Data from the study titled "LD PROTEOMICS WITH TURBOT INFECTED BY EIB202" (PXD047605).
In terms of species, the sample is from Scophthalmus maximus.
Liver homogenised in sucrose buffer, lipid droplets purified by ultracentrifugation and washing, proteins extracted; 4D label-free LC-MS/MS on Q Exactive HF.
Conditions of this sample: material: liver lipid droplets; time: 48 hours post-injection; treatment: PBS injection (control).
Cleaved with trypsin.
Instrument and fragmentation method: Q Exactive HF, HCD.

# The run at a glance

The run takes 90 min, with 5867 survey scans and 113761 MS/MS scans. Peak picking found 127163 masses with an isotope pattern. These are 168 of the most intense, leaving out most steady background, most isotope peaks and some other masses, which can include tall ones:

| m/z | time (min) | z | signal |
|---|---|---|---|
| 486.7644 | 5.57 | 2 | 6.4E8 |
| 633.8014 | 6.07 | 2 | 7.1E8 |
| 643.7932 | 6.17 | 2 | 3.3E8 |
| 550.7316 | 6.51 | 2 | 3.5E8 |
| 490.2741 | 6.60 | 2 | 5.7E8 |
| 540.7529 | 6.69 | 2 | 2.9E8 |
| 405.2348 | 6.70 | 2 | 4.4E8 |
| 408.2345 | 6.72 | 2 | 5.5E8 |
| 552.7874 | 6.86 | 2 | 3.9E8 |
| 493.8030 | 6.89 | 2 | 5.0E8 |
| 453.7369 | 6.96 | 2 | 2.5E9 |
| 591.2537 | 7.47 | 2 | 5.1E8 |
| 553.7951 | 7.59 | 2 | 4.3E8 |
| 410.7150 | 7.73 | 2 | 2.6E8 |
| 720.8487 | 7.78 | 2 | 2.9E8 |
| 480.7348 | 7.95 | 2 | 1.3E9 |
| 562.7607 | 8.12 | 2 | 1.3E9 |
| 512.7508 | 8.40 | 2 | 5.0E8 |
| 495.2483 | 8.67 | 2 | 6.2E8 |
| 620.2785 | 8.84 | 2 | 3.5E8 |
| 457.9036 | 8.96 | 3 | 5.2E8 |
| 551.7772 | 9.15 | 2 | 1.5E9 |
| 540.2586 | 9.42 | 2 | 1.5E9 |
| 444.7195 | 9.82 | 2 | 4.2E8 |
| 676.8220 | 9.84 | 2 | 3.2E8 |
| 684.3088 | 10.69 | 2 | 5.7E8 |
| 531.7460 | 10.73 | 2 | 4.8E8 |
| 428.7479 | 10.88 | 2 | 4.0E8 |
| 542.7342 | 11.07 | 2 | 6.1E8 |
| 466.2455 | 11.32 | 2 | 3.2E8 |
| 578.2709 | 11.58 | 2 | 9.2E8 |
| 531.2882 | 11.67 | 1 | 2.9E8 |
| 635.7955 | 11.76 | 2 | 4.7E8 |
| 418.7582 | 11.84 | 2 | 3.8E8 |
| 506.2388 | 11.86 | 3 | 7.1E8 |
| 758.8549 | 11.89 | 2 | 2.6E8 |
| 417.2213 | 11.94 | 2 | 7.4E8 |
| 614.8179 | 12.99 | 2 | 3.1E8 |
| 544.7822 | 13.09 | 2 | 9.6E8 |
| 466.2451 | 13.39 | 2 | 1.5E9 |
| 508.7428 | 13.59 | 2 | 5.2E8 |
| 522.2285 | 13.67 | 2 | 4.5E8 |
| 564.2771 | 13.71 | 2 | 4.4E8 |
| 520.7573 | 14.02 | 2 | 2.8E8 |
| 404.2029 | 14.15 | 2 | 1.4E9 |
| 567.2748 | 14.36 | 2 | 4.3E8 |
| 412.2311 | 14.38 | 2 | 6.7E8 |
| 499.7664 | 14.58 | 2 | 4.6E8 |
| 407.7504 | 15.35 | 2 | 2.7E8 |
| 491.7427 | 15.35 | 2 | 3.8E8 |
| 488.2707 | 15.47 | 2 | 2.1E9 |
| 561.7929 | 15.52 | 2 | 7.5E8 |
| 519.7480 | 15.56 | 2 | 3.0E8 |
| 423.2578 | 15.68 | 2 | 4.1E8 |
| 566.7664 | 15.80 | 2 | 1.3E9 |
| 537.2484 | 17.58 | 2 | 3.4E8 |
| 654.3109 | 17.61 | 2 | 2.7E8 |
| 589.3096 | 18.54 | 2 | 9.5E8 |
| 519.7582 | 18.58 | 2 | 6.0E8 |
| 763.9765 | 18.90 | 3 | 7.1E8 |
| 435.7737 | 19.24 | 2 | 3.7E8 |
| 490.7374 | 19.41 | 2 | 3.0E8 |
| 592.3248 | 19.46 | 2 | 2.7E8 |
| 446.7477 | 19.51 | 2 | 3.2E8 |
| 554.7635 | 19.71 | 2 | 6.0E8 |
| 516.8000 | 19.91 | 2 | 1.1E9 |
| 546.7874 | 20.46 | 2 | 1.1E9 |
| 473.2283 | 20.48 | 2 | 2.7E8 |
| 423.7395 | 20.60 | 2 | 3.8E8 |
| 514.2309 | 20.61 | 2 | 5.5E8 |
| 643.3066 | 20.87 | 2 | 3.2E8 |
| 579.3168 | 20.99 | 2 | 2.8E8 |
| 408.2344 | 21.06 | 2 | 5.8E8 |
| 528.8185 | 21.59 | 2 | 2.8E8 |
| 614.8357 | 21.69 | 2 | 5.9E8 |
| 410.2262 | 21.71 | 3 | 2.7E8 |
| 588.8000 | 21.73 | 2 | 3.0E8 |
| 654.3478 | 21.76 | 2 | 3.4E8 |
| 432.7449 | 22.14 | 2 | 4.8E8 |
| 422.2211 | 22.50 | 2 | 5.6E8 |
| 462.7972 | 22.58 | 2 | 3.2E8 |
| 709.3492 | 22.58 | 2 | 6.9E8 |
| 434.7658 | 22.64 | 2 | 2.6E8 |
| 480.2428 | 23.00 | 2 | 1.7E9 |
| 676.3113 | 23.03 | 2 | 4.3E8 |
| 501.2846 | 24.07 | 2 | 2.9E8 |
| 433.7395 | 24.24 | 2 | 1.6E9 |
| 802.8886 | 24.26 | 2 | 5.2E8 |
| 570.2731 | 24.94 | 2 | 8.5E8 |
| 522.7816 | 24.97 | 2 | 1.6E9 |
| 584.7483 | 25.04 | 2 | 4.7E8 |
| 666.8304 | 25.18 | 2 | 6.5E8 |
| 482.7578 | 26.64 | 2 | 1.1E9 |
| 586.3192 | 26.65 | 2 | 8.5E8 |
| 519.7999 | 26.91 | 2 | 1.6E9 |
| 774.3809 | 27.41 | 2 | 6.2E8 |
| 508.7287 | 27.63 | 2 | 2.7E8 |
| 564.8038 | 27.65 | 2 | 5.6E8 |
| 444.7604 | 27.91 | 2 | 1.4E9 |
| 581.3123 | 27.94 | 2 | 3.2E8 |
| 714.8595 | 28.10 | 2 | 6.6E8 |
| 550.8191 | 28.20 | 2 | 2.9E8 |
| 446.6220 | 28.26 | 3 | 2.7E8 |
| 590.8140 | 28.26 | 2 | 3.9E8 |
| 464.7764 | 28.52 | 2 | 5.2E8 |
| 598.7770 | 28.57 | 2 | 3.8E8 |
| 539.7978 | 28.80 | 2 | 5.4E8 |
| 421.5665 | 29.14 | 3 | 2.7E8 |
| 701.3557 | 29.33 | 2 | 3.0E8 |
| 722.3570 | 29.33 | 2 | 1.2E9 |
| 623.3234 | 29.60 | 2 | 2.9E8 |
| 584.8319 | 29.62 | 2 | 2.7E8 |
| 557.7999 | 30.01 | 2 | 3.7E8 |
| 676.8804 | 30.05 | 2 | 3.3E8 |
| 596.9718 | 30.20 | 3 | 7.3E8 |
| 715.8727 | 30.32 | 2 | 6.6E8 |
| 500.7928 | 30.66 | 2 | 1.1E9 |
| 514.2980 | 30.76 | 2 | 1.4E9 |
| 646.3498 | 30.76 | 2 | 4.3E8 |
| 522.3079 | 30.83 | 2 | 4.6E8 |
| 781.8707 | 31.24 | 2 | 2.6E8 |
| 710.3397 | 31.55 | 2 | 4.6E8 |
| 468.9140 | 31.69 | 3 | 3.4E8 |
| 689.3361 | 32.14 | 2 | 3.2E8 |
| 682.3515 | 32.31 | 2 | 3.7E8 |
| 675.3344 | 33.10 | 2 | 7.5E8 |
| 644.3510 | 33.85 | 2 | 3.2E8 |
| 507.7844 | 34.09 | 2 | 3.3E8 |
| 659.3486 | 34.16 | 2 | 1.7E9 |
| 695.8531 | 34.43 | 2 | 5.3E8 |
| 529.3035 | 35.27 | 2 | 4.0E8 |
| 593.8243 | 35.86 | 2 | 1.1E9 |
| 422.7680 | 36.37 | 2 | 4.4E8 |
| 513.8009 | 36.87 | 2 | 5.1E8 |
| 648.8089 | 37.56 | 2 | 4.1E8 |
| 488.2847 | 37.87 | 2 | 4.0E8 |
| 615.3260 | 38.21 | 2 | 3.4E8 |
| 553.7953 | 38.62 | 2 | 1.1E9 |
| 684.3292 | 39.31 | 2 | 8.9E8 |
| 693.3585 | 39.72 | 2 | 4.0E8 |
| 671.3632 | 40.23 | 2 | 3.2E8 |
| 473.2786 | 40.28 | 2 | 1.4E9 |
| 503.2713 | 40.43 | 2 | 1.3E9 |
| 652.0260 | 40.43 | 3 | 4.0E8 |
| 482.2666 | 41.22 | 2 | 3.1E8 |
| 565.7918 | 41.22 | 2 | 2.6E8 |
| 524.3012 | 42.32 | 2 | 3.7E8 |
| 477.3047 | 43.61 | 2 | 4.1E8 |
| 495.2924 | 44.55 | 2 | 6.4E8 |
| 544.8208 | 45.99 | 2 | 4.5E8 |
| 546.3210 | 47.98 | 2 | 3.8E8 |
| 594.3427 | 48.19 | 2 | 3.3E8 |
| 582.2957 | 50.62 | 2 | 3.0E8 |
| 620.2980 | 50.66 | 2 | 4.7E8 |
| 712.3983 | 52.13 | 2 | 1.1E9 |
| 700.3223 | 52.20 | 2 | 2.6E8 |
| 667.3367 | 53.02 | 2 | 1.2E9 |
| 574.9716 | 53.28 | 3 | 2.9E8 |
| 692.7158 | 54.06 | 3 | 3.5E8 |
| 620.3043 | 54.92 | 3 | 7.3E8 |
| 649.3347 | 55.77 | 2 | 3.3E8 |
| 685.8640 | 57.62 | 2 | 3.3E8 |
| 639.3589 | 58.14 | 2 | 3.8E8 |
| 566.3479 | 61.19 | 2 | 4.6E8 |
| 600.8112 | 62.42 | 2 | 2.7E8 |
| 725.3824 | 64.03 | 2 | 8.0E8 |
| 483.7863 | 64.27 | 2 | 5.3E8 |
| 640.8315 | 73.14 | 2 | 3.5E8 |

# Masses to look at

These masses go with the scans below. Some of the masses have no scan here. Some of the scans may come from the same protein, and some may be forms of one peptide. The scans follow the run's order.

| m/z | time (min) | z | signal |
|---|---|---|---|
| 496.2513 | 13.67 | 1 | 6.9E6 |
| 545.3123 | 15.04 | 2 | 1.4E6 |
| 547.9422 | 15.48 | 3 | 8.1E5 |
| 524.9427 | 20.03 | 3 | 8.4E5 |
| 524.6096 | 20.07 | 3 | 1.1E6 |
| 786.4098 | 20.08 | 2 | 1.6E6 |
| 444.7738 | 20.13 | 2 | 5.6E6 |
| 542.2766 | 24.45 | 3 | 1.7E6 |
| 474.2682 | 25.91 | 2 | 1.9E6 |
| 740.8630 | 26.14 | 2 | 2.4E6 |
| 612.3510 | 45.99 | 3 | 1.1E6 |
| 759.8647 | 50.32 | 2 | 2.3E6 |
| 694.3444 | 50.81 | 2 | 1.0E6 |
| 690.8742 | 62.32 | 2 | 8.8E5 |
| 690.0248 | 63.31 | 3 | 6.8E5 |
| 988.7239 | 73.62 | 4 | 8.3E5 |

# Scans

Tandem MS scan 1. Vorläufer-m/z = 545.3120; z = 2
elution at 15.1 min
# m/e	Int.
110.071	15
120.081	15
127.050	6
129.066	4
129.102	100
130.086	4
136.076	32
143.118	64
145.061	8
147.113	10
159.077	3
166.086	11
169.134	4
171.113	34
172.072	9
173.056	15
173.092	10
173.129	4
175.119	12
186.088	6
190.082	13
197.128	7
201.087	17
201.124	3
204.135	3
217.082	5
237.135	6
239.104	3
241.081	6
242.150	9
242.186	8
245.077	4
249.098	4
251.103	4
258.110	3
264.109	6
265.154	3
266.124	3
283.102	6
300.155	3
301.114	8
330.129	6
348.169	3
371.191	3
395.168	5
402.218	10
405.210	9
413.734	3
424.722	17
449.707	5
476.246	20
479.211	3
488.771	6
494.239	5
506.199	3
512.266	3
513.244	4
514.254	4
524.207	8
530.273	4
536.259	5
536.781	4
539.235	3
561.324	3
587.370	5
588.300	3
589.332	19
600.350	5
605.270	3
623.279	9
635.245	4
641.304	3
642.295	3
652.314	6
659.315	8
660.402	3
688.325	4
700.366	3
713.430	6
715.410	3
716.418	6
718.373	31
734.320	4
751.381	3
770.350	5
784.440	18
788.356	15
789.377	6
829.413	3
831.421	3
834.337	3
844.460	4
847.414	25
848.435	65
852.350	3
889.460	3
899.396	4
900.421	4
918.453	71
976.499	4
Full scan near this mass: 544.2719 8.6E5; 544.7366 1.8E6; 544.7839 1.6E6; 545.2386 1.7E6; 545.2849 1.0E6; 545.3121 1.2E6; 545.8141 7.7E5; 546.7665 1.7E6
Proposed sequence: no confident match
Seems to contain ions of: AVAEELATER, 2+, precursor 544.78. Ions: b2 171.113, y1 175.119, b3 242.150, b4 371.191, y3 405.210, y4 476.246, y5 589.332, y6 718.373, y7 847.414, y8 918.453

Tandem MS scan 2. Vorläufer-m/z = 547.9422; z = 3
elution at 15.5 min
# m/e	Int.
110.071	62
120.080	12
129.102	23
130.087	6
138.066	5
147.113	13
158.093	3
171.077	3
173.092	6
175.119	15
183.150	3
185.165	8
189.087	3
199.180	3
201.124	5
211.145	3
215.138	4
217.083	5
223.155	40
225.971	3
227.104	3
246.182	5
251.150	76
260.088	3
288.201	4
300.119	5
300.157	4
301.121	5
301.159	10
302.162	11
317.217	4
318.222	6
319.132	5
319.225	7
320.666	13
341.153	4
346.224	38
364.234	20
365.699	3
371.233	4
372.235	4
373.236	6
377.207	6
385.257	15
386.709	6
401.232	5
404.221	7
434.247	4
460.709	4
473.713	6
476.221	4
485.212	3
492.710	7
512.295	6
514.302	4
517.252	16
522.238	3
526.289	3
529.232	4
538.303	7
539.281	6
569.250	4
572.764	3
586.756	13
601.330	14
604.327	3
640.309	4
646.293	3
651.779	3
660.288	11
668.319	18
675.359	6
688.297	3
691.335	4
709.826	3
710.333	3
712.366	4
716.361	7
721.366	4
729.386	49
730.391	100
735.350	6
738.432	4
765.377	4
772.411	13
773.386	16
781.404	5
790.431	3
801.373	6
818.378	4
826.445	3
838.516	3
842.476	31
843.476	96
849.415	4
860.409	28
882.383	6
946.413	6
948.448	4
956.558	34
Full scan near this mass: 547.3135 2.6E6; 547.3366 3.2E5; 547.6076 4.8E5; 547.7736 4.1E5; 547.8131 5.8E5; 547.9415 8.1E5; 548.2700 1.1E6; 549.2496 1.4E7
Proposed sequence: GVM(ox)HQVLSGDSEPLR picked at isotope +1
Assignment confidence: 0.98
Source protein: DnaJ homolog subfamily C member 11 (SMAX5B_001022, A0A2U9C3P6)
Fragment assignments:
* 175.119 = y1
* 288.201 = y2
* 385.257 = y3
* 514.302 = y4
* 601.330 = y5
* 716.361 = y6
* 773.386 = y7
* 860.409 = y8
* 569.250 = b5
* 668.319 = b6
* 781.404 = b7
* 158.093 = y1-NH3
* 129.102 = a2
* 110.071 = immonium H

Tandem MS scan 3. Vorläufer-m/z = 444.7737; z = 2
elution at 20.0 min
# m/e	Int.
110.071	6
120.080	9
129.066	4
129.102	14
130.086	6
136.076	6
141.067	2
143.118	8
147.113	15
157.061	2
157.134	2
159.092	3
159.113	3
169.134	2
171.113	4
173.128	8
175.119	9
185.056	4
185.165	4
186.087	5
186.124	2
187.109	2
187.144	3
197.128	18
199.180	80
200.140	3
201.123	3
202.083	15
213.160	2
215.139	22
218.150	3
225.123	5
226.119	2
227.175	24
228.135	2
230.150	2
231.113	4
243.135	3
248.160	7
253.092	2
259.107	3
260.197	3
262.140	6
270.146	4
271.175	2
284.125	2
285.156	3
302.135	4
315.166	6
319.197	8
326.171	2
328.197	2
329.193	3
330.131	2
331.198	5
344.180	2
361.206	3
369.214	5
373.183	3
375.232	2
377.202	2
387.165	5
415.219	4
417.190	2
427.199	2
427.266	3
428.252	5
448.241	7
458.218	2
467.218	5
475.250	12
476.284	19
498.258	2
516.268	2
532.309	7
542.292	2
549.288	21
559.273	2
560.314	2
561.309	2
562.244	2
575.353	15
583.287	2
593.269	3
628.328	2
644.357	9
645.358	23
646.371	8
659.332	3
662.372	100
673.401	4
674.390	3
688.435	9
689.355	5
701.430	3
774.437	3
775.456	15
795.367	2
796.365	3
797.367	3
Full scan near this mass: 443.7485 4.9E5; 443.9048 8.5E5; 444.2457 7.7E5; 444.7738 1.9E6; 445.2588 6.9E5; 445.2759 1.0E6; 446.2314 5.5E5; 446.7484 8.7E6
Proposed sequence: LILTEATK
Assignment confidence: 0.99
Source protein: DnaJ homolog subfamily C member 11 (SMAX5B_001022, A0A2U9C3P6)
Fragment assignments:
* 147.113 = y1
* 248.160 = y2
* 319.197 = y3
* 448.241 = y4
* 549.288 = y5
* 662.372 = y6
* 775.456 = y7
* 227.175 = b2
* 129.102 = y1-H2O
* 130.086 = y1-NH3
* 230.150 = y2-H2O
* 644.357 = y6-H2O
* 199.180 = a2
* 187.144 = int LT-CO
* 197.128 = int LT-H2O
* 215.139 = int LT
* 284.125 = int TEA-H2O
* 302.135 = int TEA
* 326.171 = int LTE-H2O
* 344.180 = int LTE
* 415.219 = int LTEA
Another precursor seems to contribute: SNLVTSLR, 2+, precursor 445.26. Ions: y1 175.119, b2 202.083, b3 315.166, y3 375.232, y4 476.284, y5 575.353, y6 688.435

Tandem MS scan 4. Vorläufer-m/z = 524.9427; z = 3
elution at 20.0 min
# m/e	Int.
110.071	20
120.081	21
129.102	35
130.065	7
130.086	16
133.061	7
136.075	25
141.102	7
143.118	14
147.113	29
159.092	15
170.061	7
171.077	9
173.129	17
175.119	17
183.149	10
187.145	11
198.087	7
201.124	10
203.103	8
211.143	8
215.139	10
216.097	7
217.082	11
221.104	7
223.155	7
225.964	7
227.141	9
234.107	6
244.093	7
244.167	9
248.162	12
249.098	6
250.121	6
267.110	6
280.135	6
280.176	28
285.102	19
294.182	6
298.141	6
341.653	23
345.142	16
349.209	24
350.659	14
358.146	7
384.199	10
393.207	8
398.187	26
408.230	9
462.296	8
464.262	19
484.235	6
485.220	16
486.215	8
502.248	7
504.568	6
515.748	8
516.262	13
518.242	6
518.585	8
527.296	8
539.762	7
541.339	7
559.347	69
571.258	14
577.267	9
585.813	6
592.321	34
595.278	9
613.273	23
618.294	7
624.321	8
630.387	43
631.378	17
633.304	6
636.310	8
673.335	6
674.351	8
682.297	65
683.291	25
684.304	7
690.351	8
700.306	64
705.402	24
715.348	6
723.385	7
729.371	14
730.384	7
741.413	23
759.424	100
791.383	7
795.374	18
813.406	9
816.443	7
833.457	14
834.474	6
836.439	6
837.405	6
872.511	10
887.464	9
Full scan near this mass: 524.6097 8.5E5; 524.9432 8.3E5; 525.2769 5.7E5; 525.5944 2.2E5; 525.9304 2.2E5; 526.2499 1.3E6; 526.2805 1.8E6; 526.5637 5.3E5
Proposed sequence: M(ox)HISQSIEAPLTTK picked at isotope +1
Assignment confidence: 0.99
Source protein: DnaJ homolog subfamily C member 11 (SMAX5B_001022, A0A2U9C3P6)
Fragment assignments:
* 147.113 = y1
* 248.162 = y2
* 349.209 = y3
* 462.296 = y4
* 559.347 = y5
* 280.176 = y5²⁺
* 630.387 = y6
* 759.424 = y7
* 872.511 = y8
* 285.102 = b2
* 398.187 = b3
* 485.220 = b4
* 613.273 = b5
* 700.306 = b6
* 350.659 = b6²⁺
* 813.406 = b7
* 129.102 = y1-H2O
* 130.086 = y1-NH3
* 541.339 = y5-H2O
* 741.413 = y7-H2O
* 221.104 = b2-CH4SO
* 234.107 = b4-H2O²⁺
* 595.278 = b5-H2O
* 298.141 = b5-H2O²⁺
* 636.310 = b6-CH4SO
* 682.297 = b6-H2O
* 683.291 = b6-NH3
* 341.653 = b6-H2O²⁺
* 795.374 = b7-H2O
* 173.129 = int IS-CO
* 183.149 = int PL-CO
* 187.145 = int LT-CO
* 198.087 = int SQ-H2O
* 201.124 = int IS
* 203.103 = int TT
* 211.143 = int PL
* 215.139 = int LT
* 216.097 = int SQ
* 110.071 = immonium H

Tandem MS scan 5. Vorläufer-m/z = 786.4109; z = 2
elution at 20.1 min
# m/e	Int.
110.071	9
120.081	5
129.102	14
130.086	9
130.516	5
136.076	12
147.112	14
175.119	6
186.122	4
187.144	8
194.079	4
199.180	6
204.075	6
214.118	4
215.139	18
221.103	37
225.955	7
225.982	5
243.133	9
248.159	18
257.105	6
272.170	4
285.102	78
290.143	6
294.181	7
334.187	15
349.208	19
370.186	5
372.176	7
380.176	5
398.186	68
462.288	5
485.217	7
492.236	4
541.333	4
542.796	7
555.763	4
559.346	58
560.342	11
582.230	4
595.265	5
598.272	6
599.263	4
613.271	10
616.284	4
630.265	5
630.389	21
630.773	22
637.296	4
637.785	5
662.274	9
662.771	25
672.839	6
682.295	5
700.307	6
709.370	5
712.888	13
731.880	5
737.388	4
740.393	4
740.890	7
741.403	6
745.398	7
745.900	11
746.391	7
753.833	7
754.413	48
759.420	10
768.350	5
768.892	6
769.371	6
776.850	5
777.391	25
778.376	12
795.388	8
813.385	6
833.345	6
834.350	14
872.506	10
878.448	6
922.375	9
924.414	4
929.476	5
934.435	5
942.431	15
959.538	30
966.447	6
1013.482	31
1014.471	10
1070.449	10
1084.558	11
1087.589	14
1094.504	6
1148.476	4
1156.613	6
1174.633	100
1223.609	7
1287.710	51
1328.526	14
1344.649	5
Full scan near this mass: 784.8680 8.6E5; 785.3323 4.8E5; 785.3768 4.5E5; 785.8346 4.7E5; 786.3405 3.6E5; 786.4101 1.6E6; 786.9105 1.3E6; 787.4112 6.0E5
Proposed sequence: M(ox)HISQSIEAPLTTK
Assignment confidence: 0.99
Source protein: DnaJ homolog subfamily C member 11 (SMAX5B_001022, A0A2U9C3P6)
Fragment assignments:
* 147.112 = y1
* 248.159 = y2
* 349.208 = y3
* 462.288 = y4
* 559.346 = y5
* 630.389 = y6
* 759.420 = y7
* 872.506 = y8
* 959.538 = y9
* 1087.589 = y10
* 1174.633 = y11
* 1287.710 = y12
* 712.888 = y13²⁺
* 285.102 = b2
* 398.186 = b3
* 485.217 = b4
* 613.271 = b5
* 700.307 = b6
* 813.385 = b7
* 942.431 = b8
* 1013.482 = b9
* 555.763 = b10²⁺
* 1223.609 = b11
* 129.102 = y1-H2O
* 130.086 = y1-NH3
* 541.333 = y5-H2O
* 741.403 = y7-H2O
* 1156.613 = y11-H2O
* 221.103 = b2-CH4SO
* 334.187 = b3-CH4SO
* 380.176 = b3-H2O
* 595.265 = b5-H2O
* 682.295 = b6-H2O
* 795.388 = b7-H2O
* 924.414 = b8-H2O
* 257.105 = a2
* 370.186 = a3
* 777.391 = parent-H2O²⁺
* 187.144 = int LT-CO
* 215.139 = int LT
* 243.133 = int IE
* 110.071 = immonium H

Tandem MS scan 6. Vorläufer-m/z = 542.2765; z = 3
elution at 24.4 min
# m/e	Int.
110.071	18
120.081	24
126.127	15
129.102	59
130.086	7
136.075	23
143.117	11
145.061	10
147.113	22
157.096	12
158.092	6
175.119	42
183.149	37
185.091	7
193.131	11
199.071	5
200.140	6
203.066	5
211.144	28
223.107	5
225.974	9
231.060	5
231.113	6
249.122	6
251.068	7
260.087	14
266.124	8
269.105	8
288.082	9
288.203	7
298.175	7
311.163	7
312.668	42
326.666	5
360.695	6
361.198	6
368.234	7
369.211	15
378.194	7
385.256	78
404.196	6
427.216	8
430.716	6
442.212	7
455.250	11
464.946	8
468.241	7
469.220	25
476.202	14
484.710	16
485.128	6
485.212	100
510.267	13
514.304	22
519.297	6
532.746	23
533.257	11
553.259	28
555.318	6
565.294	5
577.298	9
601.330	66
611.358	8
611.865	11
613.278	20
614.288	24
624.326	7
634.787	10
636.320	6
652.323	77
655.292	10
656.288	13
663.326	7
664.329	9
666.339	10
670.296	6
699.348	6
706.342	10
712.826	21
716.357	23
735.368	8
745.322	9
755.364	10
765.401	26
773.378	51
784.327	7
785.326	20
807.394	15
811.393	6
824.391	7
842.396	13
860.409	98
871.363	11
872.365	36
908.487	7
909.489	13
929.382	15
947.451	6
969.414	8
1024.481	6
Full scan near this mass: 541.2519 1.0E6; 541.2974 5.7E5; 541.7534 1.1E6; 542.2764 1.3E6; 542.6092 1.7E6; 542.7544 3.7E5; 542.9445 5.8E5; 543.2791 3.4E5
Proposed sequence: GVMHQVLSGDSEPLR
Assignment confidence: 0.99
Source protein: DnaJ homolog subfamily C member 11 (SMAX5B_001022, A0A2U9C3P6)
Fragment assignments:
* 175.119 = y1
* 288.203 = y2
* 385.256 = y3
* 193.131 = y3²⁺
* 514.304 = y4
* 601.330 = y5
* 716.357 = y6
* 773.378 = y7
* 860.409 = y8
* 157.096 = b2
* 553.259 = b5
* 652.323 = b6
* 326.666 = b6²⁺
* 765.401 = b7
* 1024.481 = b10
* 158.092 = y1-NH3
* 368.234 = y3-NH3
* 755.364 = y7-H2O
* 842.396 = y8-H2O
* 129.102 = a2
* 624.326 = a6
* 145.061 = int SG
* 183.149 = int PL-CO
* 203.066 = int DS
* 211.144 = int PL
* 260.087 = int SGD
* 266.124 = int HQ
* 269.105 = int MH
* 427.216 = int SEPL
* 110.071 = immonium H

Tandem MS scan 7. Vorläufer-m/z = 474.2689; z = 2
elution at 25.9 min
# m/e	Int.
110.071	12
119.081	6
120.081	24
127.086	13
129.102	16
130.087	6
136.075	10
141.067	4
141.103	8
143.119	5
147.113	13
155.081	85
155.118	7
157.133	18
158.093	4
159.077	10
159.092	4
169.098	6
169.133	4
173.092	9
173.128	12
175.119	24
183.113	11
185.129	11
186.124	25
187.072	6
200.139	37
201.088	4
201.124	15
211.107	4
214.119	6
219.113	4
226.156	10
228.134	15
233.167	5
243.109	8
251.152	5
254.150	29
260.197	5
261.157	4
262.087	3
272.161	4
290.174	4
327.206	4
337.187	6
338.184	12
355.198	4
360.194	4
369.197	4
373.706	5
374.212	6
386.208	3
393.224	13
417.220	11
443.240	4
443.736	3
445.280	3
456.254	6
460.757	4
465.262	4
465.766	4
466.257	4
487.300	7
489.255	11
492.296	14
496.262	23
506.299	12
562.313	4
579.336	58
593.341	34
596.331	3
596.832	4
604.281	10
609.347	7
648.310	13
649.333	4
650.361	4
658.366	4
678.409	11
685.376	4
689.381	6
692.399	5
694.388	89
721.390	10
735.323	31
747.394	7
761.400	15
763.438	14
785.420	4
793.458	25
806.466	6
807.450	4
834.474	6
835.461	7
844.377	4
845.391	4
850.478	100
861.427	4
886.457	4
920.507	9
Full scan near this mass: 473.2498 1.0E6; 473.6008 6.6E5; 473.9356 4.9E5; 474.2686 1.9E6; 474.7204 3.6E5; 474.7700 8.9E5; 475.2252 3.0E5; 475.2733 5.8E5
Proposed sequence: PGVTTVFAR
Assignment confidence: 0.99
Source protein: DnaJ homolog subfamily C member 11 (SMAX5B_001022, A0A2U9C3P6)
Fragment assignments:
* 175.119 = y1
* 393.224 = y3
* 492.296 = y4
* 593.341 = y5
* 694.388 = y6
* 793.458 = y7
* 850.478 = y8
* 155.081 = b2
* 254.150 = b3
* 355.198 = b4
* 158.093 = y1-NH3
* 337.187 = b4-H2O
* 127.086 = a2
* 226.156 = a3
* 327.206 = a4
* 465.262 = parent-H2O²⁺
* 173.128 = int VT-CO
* 183.113 = int VT-H2O
* 201.124 = int VT
* 219.113 = int FA
* 120.081 = immonium F
* 465.766 = parent-H2O²⁺ 13C

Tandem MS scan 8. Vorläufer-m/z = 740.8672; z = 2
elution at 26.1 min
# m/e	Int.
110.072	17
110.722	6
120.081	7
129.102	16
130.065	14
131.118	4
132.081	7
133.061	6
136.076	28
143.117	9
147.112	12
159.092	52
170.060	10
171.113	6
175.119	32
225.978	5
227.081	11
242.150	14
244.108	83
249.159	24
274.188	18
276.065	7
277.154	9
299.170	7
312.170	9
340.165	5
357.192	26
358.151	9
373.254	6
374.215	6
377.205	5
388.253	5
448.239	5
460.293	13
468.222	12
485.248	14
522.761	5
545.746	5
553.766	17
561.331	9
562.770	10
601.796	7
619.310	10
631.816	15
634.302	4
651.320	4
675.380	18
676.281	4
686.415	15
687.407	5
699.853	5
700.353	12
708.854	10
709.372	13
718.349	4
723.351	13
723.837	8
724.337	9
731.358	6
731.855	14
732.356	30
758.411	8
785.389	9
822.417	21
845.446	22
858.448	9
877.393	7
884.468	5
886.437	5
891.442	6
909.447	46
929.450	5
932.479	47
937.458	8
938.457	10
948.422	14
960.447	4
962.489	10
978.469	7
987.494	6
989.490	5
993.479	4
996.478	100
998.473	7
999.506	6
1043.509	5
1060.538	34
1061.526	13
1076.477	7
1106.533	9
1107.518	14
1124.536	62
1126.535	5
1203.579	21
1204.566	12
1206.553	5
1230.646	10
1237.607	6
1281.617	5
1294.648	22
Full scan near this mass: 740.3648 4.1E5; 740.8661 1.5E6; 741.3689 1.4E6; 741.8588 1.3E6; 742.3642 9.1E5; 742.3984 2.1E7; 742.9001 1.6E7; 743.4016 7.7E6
Proposed sequence: WGIQSSM(ox)NTSVVR
Assignment confidence: 0.99
Source protein: DnaJ homolog subfamily C member 11 (SMAX5B_001022, A0A2U9C3P6)
Fragment assignments:
* 175.119 = y1
* 274.188 = y2
* 373.254 = y3
* 460.293 = y4
* 561.331 = y5
* 675.380 = y6
* 822.417 = y7
* 909.447 = y8
* 996.478 = y9
* 1124.536 = y10
* 562.770 = y10²⁺
* 1237.607 = y11
* 619.310 = y11²⁺
* 1294.648 = y12
* 244.108 = b2
* 357.192 = b3
* 485.248 = b4
* 758.411 = y7-CH4SO
* 845.446 = y8-CH4SO
* 891.442 = y8-H2O
* 932.479 = y9-CH4SO
* 978.469 = y9-H2O
* 1060.538 = y10-CH4SO
* 1106.533 = y10-H2O
* 1107.518 = y10-NH3
* 553.766 = y10-H2O²⁺
* 1230.646 = y12-CH4SO
* 468.222 = b4-NH3
* 731.855 = parent-H2O²⁺
* 732.356 = parent-NH3²⁺
* 143.117 = int GI-CO
* 171.113 = int GI
* 242.150 = int IQ
* 299.170 = int GIQ
* 159.092 = immonium W
Another precursor seems to contribute: YLSEEGDPVLTEK, 2+, precursor 740.37. Ions: y1 147.112, b2 277.154, y3 377.205, y9 987.494, y11 1203.579, b11 1204.566

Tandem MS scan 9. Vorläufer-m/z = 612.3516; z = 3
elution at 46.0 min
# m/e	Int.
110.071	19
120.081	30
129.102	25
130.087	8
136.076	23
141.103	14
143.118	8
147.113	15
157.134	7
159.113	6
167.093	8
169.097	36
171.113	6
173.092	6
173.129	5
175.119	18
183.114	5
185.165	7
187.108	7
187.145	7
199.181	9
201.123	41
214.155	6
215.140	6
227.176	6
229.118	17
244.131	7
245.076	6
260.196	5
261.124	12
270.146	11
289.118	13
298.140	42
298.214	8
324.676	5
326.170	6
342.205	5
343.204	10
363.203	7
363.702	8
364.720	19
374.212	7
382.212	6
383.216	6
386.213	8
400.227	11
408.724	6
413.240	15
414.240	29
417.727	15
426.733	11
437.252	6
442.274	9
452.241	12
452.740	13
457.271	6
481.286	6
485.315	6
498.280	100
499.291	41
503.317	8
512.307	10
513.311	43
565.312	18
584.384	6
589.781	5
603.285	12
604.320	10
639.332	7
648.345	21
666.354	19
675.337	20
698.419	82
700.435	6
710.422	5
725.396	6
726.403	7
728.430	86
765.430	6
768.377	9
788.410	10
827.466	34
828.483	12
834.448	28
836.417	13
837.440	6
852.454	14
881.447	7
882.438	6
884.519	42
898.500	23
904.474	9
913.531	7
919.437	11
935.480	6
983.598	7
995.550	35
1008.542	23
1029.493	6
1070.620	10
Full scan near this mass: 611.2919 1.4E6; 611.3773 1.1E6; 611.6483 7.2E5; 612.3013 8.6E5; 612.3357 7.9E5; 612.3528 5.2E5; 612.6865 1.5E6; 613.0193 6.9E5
Proposed sequence: HSVLGATVSVGVPQGVSLK
Assignment confidence: 0.99
Source protein: DnaJ homolog subfamily C member 11 (SMAX5B_001022, A0A2U9C3P6)
Fragment assignments:
* 147.113 = y1
* 260.196 = y2
* 503.317 = y5
* 728.430 = y7
* 364.720 = y7²⁺
* 884.519 = y9
* 983.598 = y10
* 1070.620 = y11
* 437.252 = b4
* 565.312 = b6
* 666.354 = b7
* 765.430 = b8
* 383.216 = b8²⁺
* 852.454 = b9
* 426.733 = b9²⁺
* 1008.542 = b11
* 129.102 = y1-H2O
* 130.087 = y1-NH3
* 215.140 = y4-NH3²⁺
* 485.315 = y5-H2O
* 710.422 = y7-H2O
* 648.345 = b7-H2O
* 324.676 = b7-H2O²⁺
* 374.212 = b8-H2O²⁺
* 834.448 = b9-H2O
* 417.727 = b9-H2O²⁺
* 244.131 = int SVG
* 110.071 = immonium H
Another precursor seems to contribute: DLPAEPELLAR, 2+, precursor 612.34. Ions: y1 175.119, b2 229.118, b3 326.170, y6 698.419, y7 827.466, y8 898.500, y9 995.550

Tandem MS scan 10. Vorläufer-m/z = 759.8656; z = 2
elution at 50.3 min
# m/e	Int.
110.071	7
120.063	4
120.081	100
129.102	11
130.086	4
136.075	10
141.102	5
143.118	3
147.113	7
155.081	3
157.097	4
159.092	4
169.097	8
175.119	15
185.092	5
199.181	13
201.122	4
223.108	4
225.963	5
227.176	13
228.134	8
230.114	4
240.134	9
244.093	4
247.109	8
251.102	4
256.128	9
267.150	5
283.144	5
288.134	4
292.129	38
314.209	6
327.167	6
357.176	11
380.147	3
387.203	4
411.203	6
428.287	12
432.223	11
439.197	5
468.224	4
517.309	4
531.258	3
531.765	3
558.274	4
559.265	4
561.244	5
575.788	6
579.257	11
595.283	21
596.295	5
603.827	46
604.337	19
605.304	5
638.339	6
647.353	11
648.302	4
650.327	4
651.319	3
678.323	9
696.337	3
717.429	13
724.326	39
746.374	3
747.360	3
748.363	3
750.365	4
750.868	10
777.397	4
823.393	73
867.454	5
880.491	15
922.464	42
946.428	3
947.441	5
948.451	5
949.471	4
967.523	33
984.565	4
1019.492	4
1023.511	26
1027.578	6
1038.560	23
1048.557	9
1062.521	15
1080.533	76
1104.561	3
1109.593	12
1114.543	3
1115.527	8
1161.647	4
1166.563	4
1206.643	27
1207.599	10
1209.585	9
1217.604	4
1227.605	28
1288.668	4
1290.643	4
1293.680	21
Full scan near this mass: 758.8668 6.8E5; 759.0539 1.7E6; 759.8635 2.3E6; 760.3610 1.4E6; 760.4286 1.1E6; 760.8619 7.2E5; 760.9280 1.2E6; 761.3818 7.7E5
Proposed sequence: SGFFGTVVEYGAER
Assignment confidence: 0.99
Source protein: DnaJ homolog subfamily C member 11 (SMAX5B_001022, A0A2U9C3P6)
Fragment assignments:
* 175.119 = y1
* 432.223 = y4
* 595.283 = y5
* 724.326 = y6
* 823.393 = y7
* 922.464 = y8
* 1023.511 = y9
* 1080.533 = y10
* 1227.605 = y11
* 292.129 = b3
* 439.197 = b4
* 696.337 = b7
* 1062.521 = y10-H2O
* 531.765 = y10-H2O²⁺
* 1209.585 = y11-H2O
* 605.304 = y11-H2O²⁺
* 579.257 = b6-H2O
* 678.323 = b7-H2O
* 777.397 = b8-H2O
* 411.203 = a4
* 201.122 = int TV
* 120.081 = immonium F
* 136.075 = immonium Y

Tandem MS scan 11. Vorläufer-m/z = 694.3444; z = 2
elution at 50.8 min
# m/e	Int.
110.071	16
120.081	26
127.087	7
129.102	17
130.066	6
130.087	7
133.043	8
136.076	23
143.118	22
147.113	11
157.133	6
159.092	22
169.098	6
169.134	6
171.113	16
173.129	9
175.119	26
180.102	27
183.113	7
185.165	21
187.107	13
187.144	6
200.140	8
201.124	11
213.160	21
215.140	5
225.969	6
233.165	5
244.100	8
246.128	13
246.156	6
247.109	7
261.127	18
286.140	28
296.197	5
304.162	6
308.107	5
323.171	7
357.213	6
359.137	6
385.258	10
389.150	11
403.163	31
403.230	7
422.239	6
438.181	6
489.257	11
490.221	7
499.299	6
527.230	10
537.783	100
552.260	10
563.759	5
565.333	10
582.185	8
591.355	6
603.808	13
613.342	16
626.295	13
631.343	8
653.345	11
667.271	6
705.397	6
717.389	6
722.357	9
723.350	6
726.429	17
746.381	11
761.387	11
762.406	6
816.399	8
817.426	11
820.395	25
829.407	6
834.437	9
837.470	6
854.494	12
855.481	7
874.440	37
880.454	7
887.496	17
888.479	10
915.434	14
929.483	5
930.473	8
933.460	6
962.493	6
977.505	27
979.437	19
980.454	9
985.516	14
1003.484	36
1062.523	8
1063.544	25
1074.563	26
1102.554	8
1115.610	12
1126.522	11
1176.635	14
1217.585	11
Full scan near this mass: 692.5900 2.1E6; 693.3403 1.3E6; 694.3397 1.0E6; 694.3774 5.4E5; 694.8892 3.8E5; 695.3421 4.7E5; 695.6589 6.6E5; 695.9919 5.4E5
Proposed sequence: GLDVEGWEVVER
Assignment confidence: 0.99
Source protein: DnaJ homolog subfamily C member 11 (SMAX5B_001022, A0A2U9C3P6)
Fragment assignments:
* 175.119 = y1
* 304.162 = y2
* 403.230 = y3
* 631.343 = y5
* 817.426 = y6
* 874.440 = y7
* 1003.484 = y8
* 1102.554 = y9
* 1217.585 = y10
* 171.113 = b2
* 286.140 = b3
* 143.118 = a2
* 159.092 = immonium W

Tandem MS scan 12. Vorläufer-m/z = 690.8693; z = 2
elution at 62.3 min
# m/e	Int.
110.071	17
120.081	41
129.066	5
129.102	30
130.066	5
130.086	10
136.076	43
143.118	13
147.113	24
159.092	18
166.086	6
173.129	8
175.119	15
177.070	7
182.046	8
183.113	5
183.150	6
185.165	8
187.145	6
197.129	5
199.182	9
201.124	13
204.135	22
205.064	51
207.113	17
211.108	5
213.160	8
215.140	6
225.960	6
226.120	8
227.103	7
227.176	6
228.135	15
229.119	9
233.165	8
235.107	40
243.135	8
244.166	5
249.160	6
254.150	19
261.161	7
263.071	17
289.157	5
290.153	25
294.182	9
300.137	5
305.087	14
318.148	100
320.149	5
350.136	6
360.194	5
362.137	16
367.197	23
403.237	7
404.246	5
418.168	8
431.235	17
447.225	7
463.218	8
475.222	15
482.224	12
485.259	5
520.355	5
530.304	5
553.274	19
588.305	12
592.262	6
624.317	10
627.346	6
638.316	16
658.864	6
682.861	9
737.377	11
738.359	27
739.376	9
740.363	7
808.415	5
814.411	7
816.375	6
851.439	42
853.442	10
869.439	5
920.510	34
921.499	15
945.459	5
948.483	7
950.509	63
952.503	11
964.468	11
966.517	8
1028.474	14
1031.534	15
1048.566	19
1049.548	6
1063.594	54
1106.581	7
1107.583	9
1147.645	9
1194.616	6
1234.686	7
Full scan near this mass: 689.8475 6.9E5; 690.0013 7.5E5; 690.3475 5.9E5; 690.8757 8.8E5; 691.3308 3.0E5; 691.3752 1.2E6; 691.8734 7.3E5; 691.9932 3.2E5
Proposed sequence: M(ox)GLIVLNAWYGK
Assignment confidence: 0.99
Source protein: DnaJ homolog subfamily C member 11 (SMAX5B_001022, A0A2U9C3P6)
Fragment assignments:
* 147.113 = y1
* 204.135 = y2
* 367.197 = y3
* 553.274 = y4
* 624.317 = y5
* 738.359 = y6
* 851.439 = y7
* 950.509 = y8
* 1063.594 = y9
* 205.064 = b2
* 318.148 = b3
* 431.235 = b4
* 530.304 = b5
* 129.102 = y1-H2O
* 130.086 = y1-NH3
* 254.150 = b3-CH4SO
* 300.137 = b3-H2O
* 177.070 = a2
* 290.153 = a3
* 403.237 = a4
* 185.165 = int IV-CO
* 199.182 = int LI-CO
* 213.160 = int IV
* 227.176 = int LI
* 228.135 = int LN
* 136.076 = immonium Y
* 159.092 = immonium W

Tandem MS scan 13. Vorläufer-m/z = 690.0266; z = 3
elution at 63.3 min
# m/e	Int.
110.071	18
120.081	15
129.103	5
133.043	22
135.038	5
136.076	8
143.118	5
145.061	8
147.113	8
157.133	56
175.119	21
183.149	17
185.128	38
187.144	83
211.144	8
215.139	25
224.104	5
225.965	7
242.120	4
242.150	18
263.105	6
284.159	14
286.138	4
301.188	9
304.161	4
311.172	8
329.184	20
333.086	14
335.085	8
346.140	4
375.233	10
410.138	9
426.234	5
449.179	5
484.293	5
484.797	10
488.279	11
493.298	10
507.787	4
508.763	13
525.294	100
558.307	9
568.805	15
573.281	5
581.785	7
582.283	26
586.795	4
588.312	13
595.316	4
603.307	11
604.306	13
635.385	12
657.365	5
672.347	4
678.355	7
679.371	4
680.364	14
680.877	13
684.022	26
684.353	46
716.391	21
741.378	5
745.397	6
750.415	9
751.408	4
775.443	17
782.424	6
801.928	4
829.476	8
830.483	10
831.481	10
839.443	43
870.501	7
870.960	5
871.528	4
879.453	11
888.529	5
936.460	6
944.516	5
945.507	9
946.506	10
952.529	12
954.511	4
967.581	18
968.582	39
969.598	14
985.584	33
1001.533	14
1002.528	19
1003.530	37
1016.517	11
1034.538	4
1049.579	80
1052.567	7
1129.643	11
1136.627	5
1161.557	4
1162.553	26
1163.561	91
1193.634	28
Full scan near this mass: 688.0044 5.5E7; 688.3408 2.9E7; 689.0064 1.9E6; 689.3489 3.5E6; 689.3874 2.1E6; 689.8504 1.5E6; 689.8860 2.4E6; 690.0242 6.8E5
Proposed sequence: QAEHLFNLVHEAYEVLR
Assignment confidence: 0.75
Source protein: DnaJ homolog subfamily C member 11 (SMAX5B_001022, A0A2U9C3P6), if the peptide is right
Fragment assignments:
* 175.119 = y1
* 679.371 = y5
* 750.415 = y6
* 879.453 = y7
* 1016.517 = y8
* 508.763 = y8²⁺
* 745.397 = y12²⁺
* 801.928 = y13²⁺
* 1052.567 = b9
* 595.316 = b10²⁺
* 449.179 = b4-NH3
* 936.460 = b8-NH3
* 1034.538 = b9-H2O
* 586.795 = b10-NH3²⁺
* 684.022 = parent-H2O³⁺
* 684.353 = parent-NH3³⁺
* 110.071 = immonium H
* 120.081 = immonium F
* 136.076 = immonium Y

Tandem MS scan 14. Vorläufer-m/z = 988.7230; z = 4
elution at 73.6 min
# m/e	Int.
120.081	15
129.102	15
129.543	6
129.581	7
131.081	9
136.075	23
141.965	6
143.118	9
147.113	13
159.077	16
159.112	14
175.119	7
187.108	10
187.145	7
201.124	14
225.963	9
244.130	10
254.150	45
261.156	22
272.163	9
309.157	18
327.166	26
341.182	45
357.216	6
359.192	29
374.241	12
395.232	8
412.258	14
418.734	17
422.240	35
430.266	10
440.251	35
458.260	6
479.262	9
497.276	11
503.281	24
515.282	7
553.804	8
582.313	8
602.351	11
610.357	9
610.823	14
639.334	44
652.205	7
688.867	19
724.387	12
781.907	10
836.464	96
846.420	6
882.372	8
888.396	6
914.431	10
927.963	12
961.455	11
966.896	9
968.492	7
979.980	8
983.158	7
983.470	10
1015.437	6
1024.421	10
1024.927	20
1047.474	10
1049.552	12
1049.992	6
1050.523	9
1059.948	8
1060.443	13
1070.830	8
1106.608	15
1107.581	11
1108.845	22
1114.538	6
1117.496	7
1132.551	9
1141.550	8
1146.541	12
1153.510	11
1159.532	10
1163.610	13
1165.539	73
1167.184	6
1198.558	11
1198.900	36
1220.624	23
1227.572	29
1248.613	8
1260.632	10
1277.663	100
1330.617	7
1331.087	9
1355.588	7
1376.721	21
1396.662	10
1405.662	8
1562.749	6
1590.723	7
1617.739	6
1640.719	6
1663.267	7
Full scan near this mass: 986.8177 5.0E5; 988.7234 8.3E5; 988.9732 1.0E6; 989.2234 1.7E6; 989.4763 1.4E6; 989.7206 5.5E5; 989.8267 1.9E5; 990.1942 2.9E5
Proposed sequence: GTISVGIDATDLFDRYEEDYEDAVGGGGGGVPHVEINK
Assignment confidence: 0.99
Source protein: DnaJ homolog subfamily C member 11 (SMAX5B_001022, A0A2U9C3P6)
Fragment assignments:
* 147.113 = y1
* 261.156 = y2
* 131.081 = y2²⁺
* 374.241 = y3
* 503.281 = y4
* 602.351 = y5
* 836.464 = y7
* 418.734 = y7²⁺
* 1106.608 = y11
* 553.804 = y11²⁺
* 1163.610 = y12
* 582.313 = y12²⁺
* 1220.624 = y13
* 610.823 = y13²⁺
* 1277.663 = y14
* 639.334 = y14²⁺
* 1376.721 = y15
* 688.867 = y15²⁺
* 724.387 = y16²⁺
* 781.907 = y17²⁺
* 846.420 = y18²⁺
* 927.963 = y19²⁺
* 1049.992 = y21²⁺
* 1108.845 = y31³⁺
* 1146.541 = y32³⁺
* 1165.539 = y33³⁺
* 1198.558 = y34³⁺
* 1227.572 = y35³⁺
* 159.077 = b2
* 272.163 = b3
* 359.192 = b4
* 458.260 = b5
* 515.282 = b6
* 1117.496 = b33³⁺
* 129.102 = y1-H2O
* 244.130 = y2-NH3
* 357.216 = y3-NH3
* 1260.632 = y14-NH3
* 254.150 = b3-H2O
* 341.182 = b4-H2O
* 440.251 = b5-H2O
* 497.276 = b6-H2O
* 610.357 = b7-H2O
* 983.470 = b18-NH3²⁺
* 430.266 = a5
* 159.112 = int SV-CO
* 187.108 = int SV
* 201.124 = int IS
* 479.262 = int HVEI
* 120.081 = immonium F
* 136.075 = immonium Y
* 1198.900 = y34³⁺ 13C

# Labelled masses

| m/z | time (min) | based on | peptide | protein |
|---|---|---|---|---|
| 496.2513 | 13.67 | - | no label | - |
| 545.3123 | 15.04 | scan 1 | no label | - |
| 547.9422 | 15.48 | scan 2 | GVM(ox)HQVLSGDSEPLR picked at isotope +1 | DnaJ homolog subfamily C member 11 (A0A2U9C3P6) |
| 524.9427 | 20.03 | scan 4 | M(ox)HISQSIEAPLTTK picked at isotope +1 | DnaJ homolog subfamily C member 11 (A0A2U9C3P6) |
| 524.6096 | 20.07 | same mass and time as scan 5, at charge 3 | M(ox)HISQSIEAPLTTK | DnaJ homolog subfamily C member 11 (A0A2U9C3P6) |
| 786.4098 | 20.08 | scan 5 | M(ox)HISQSIEAPLTTK | DnaJ homolog subfamily C member 11 (A0A2U9C3P6) |
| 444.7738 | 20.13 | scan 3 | LILTEATK | DnaJ homolog subfamily C member 11 (A0A2U9C3P6) |
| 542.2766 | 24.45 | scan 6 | GVMHQVLSGDSEPLR | DnaJ homolog subfamily C member 11 (A0A2U9C3P6) |
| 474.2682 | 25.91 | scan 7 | PGVTTVFAR | DnaJ homolog subfamily C member 11 (A0A2U9C3P6) |
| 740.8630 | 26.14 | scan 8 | WGIQSSM(ox)NTSVVR | DnaJ homolog subfamily C member 11 (A0A2U9C3P6) |
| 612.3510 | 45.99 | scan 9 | HSVLGATVSVGVPQGVSLK | DnaJ homolog subfamily C member 11 (A0A2U9C3P6) |
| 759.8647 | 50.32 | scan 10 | SGFFGTVVEYGAER | DnaJ homolog subfamily C member 11 (A0A2U9C3P6) |
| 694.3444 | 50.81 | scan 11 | GLDVEGWEVVER | DnaJ homolog subfamily C member 11 (A0A2U9C3P6) |
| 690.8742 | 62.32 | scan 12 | M(ox)GLIVLNAWYGK | DnaJ homolog subfamily C member 11 (A0A2U9C3P6) |
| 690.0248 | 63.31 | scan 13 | QAEHLFNLVHEAYEVLR (uncertain) | DnaJ homolog subfamily C member 11 (A0A2U9C3P6), if the peptide is right |
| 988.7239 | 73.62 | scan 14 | GTISVGIDATDLFDRYEEDYEDAVGGGGGGVPHVEINK | DnaJ homolog subfamily C member 11 (A0A2U9C3P6) |

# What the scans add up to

- Scans 2, 3, 4, 5, 6, 7, 8, 9, 10, 11, 12 and 14: 10 peptides of DnaJ homolog subfamily C member 11 (SMAX5B_001022, A0A2U9C3P6). These scans cover residues 85-96, 127-178, 255-263, 277-289, 331-344, 349-367, 463-474, 504-511 and 536-550 of its 562 residues. Scan 13 may belong here too.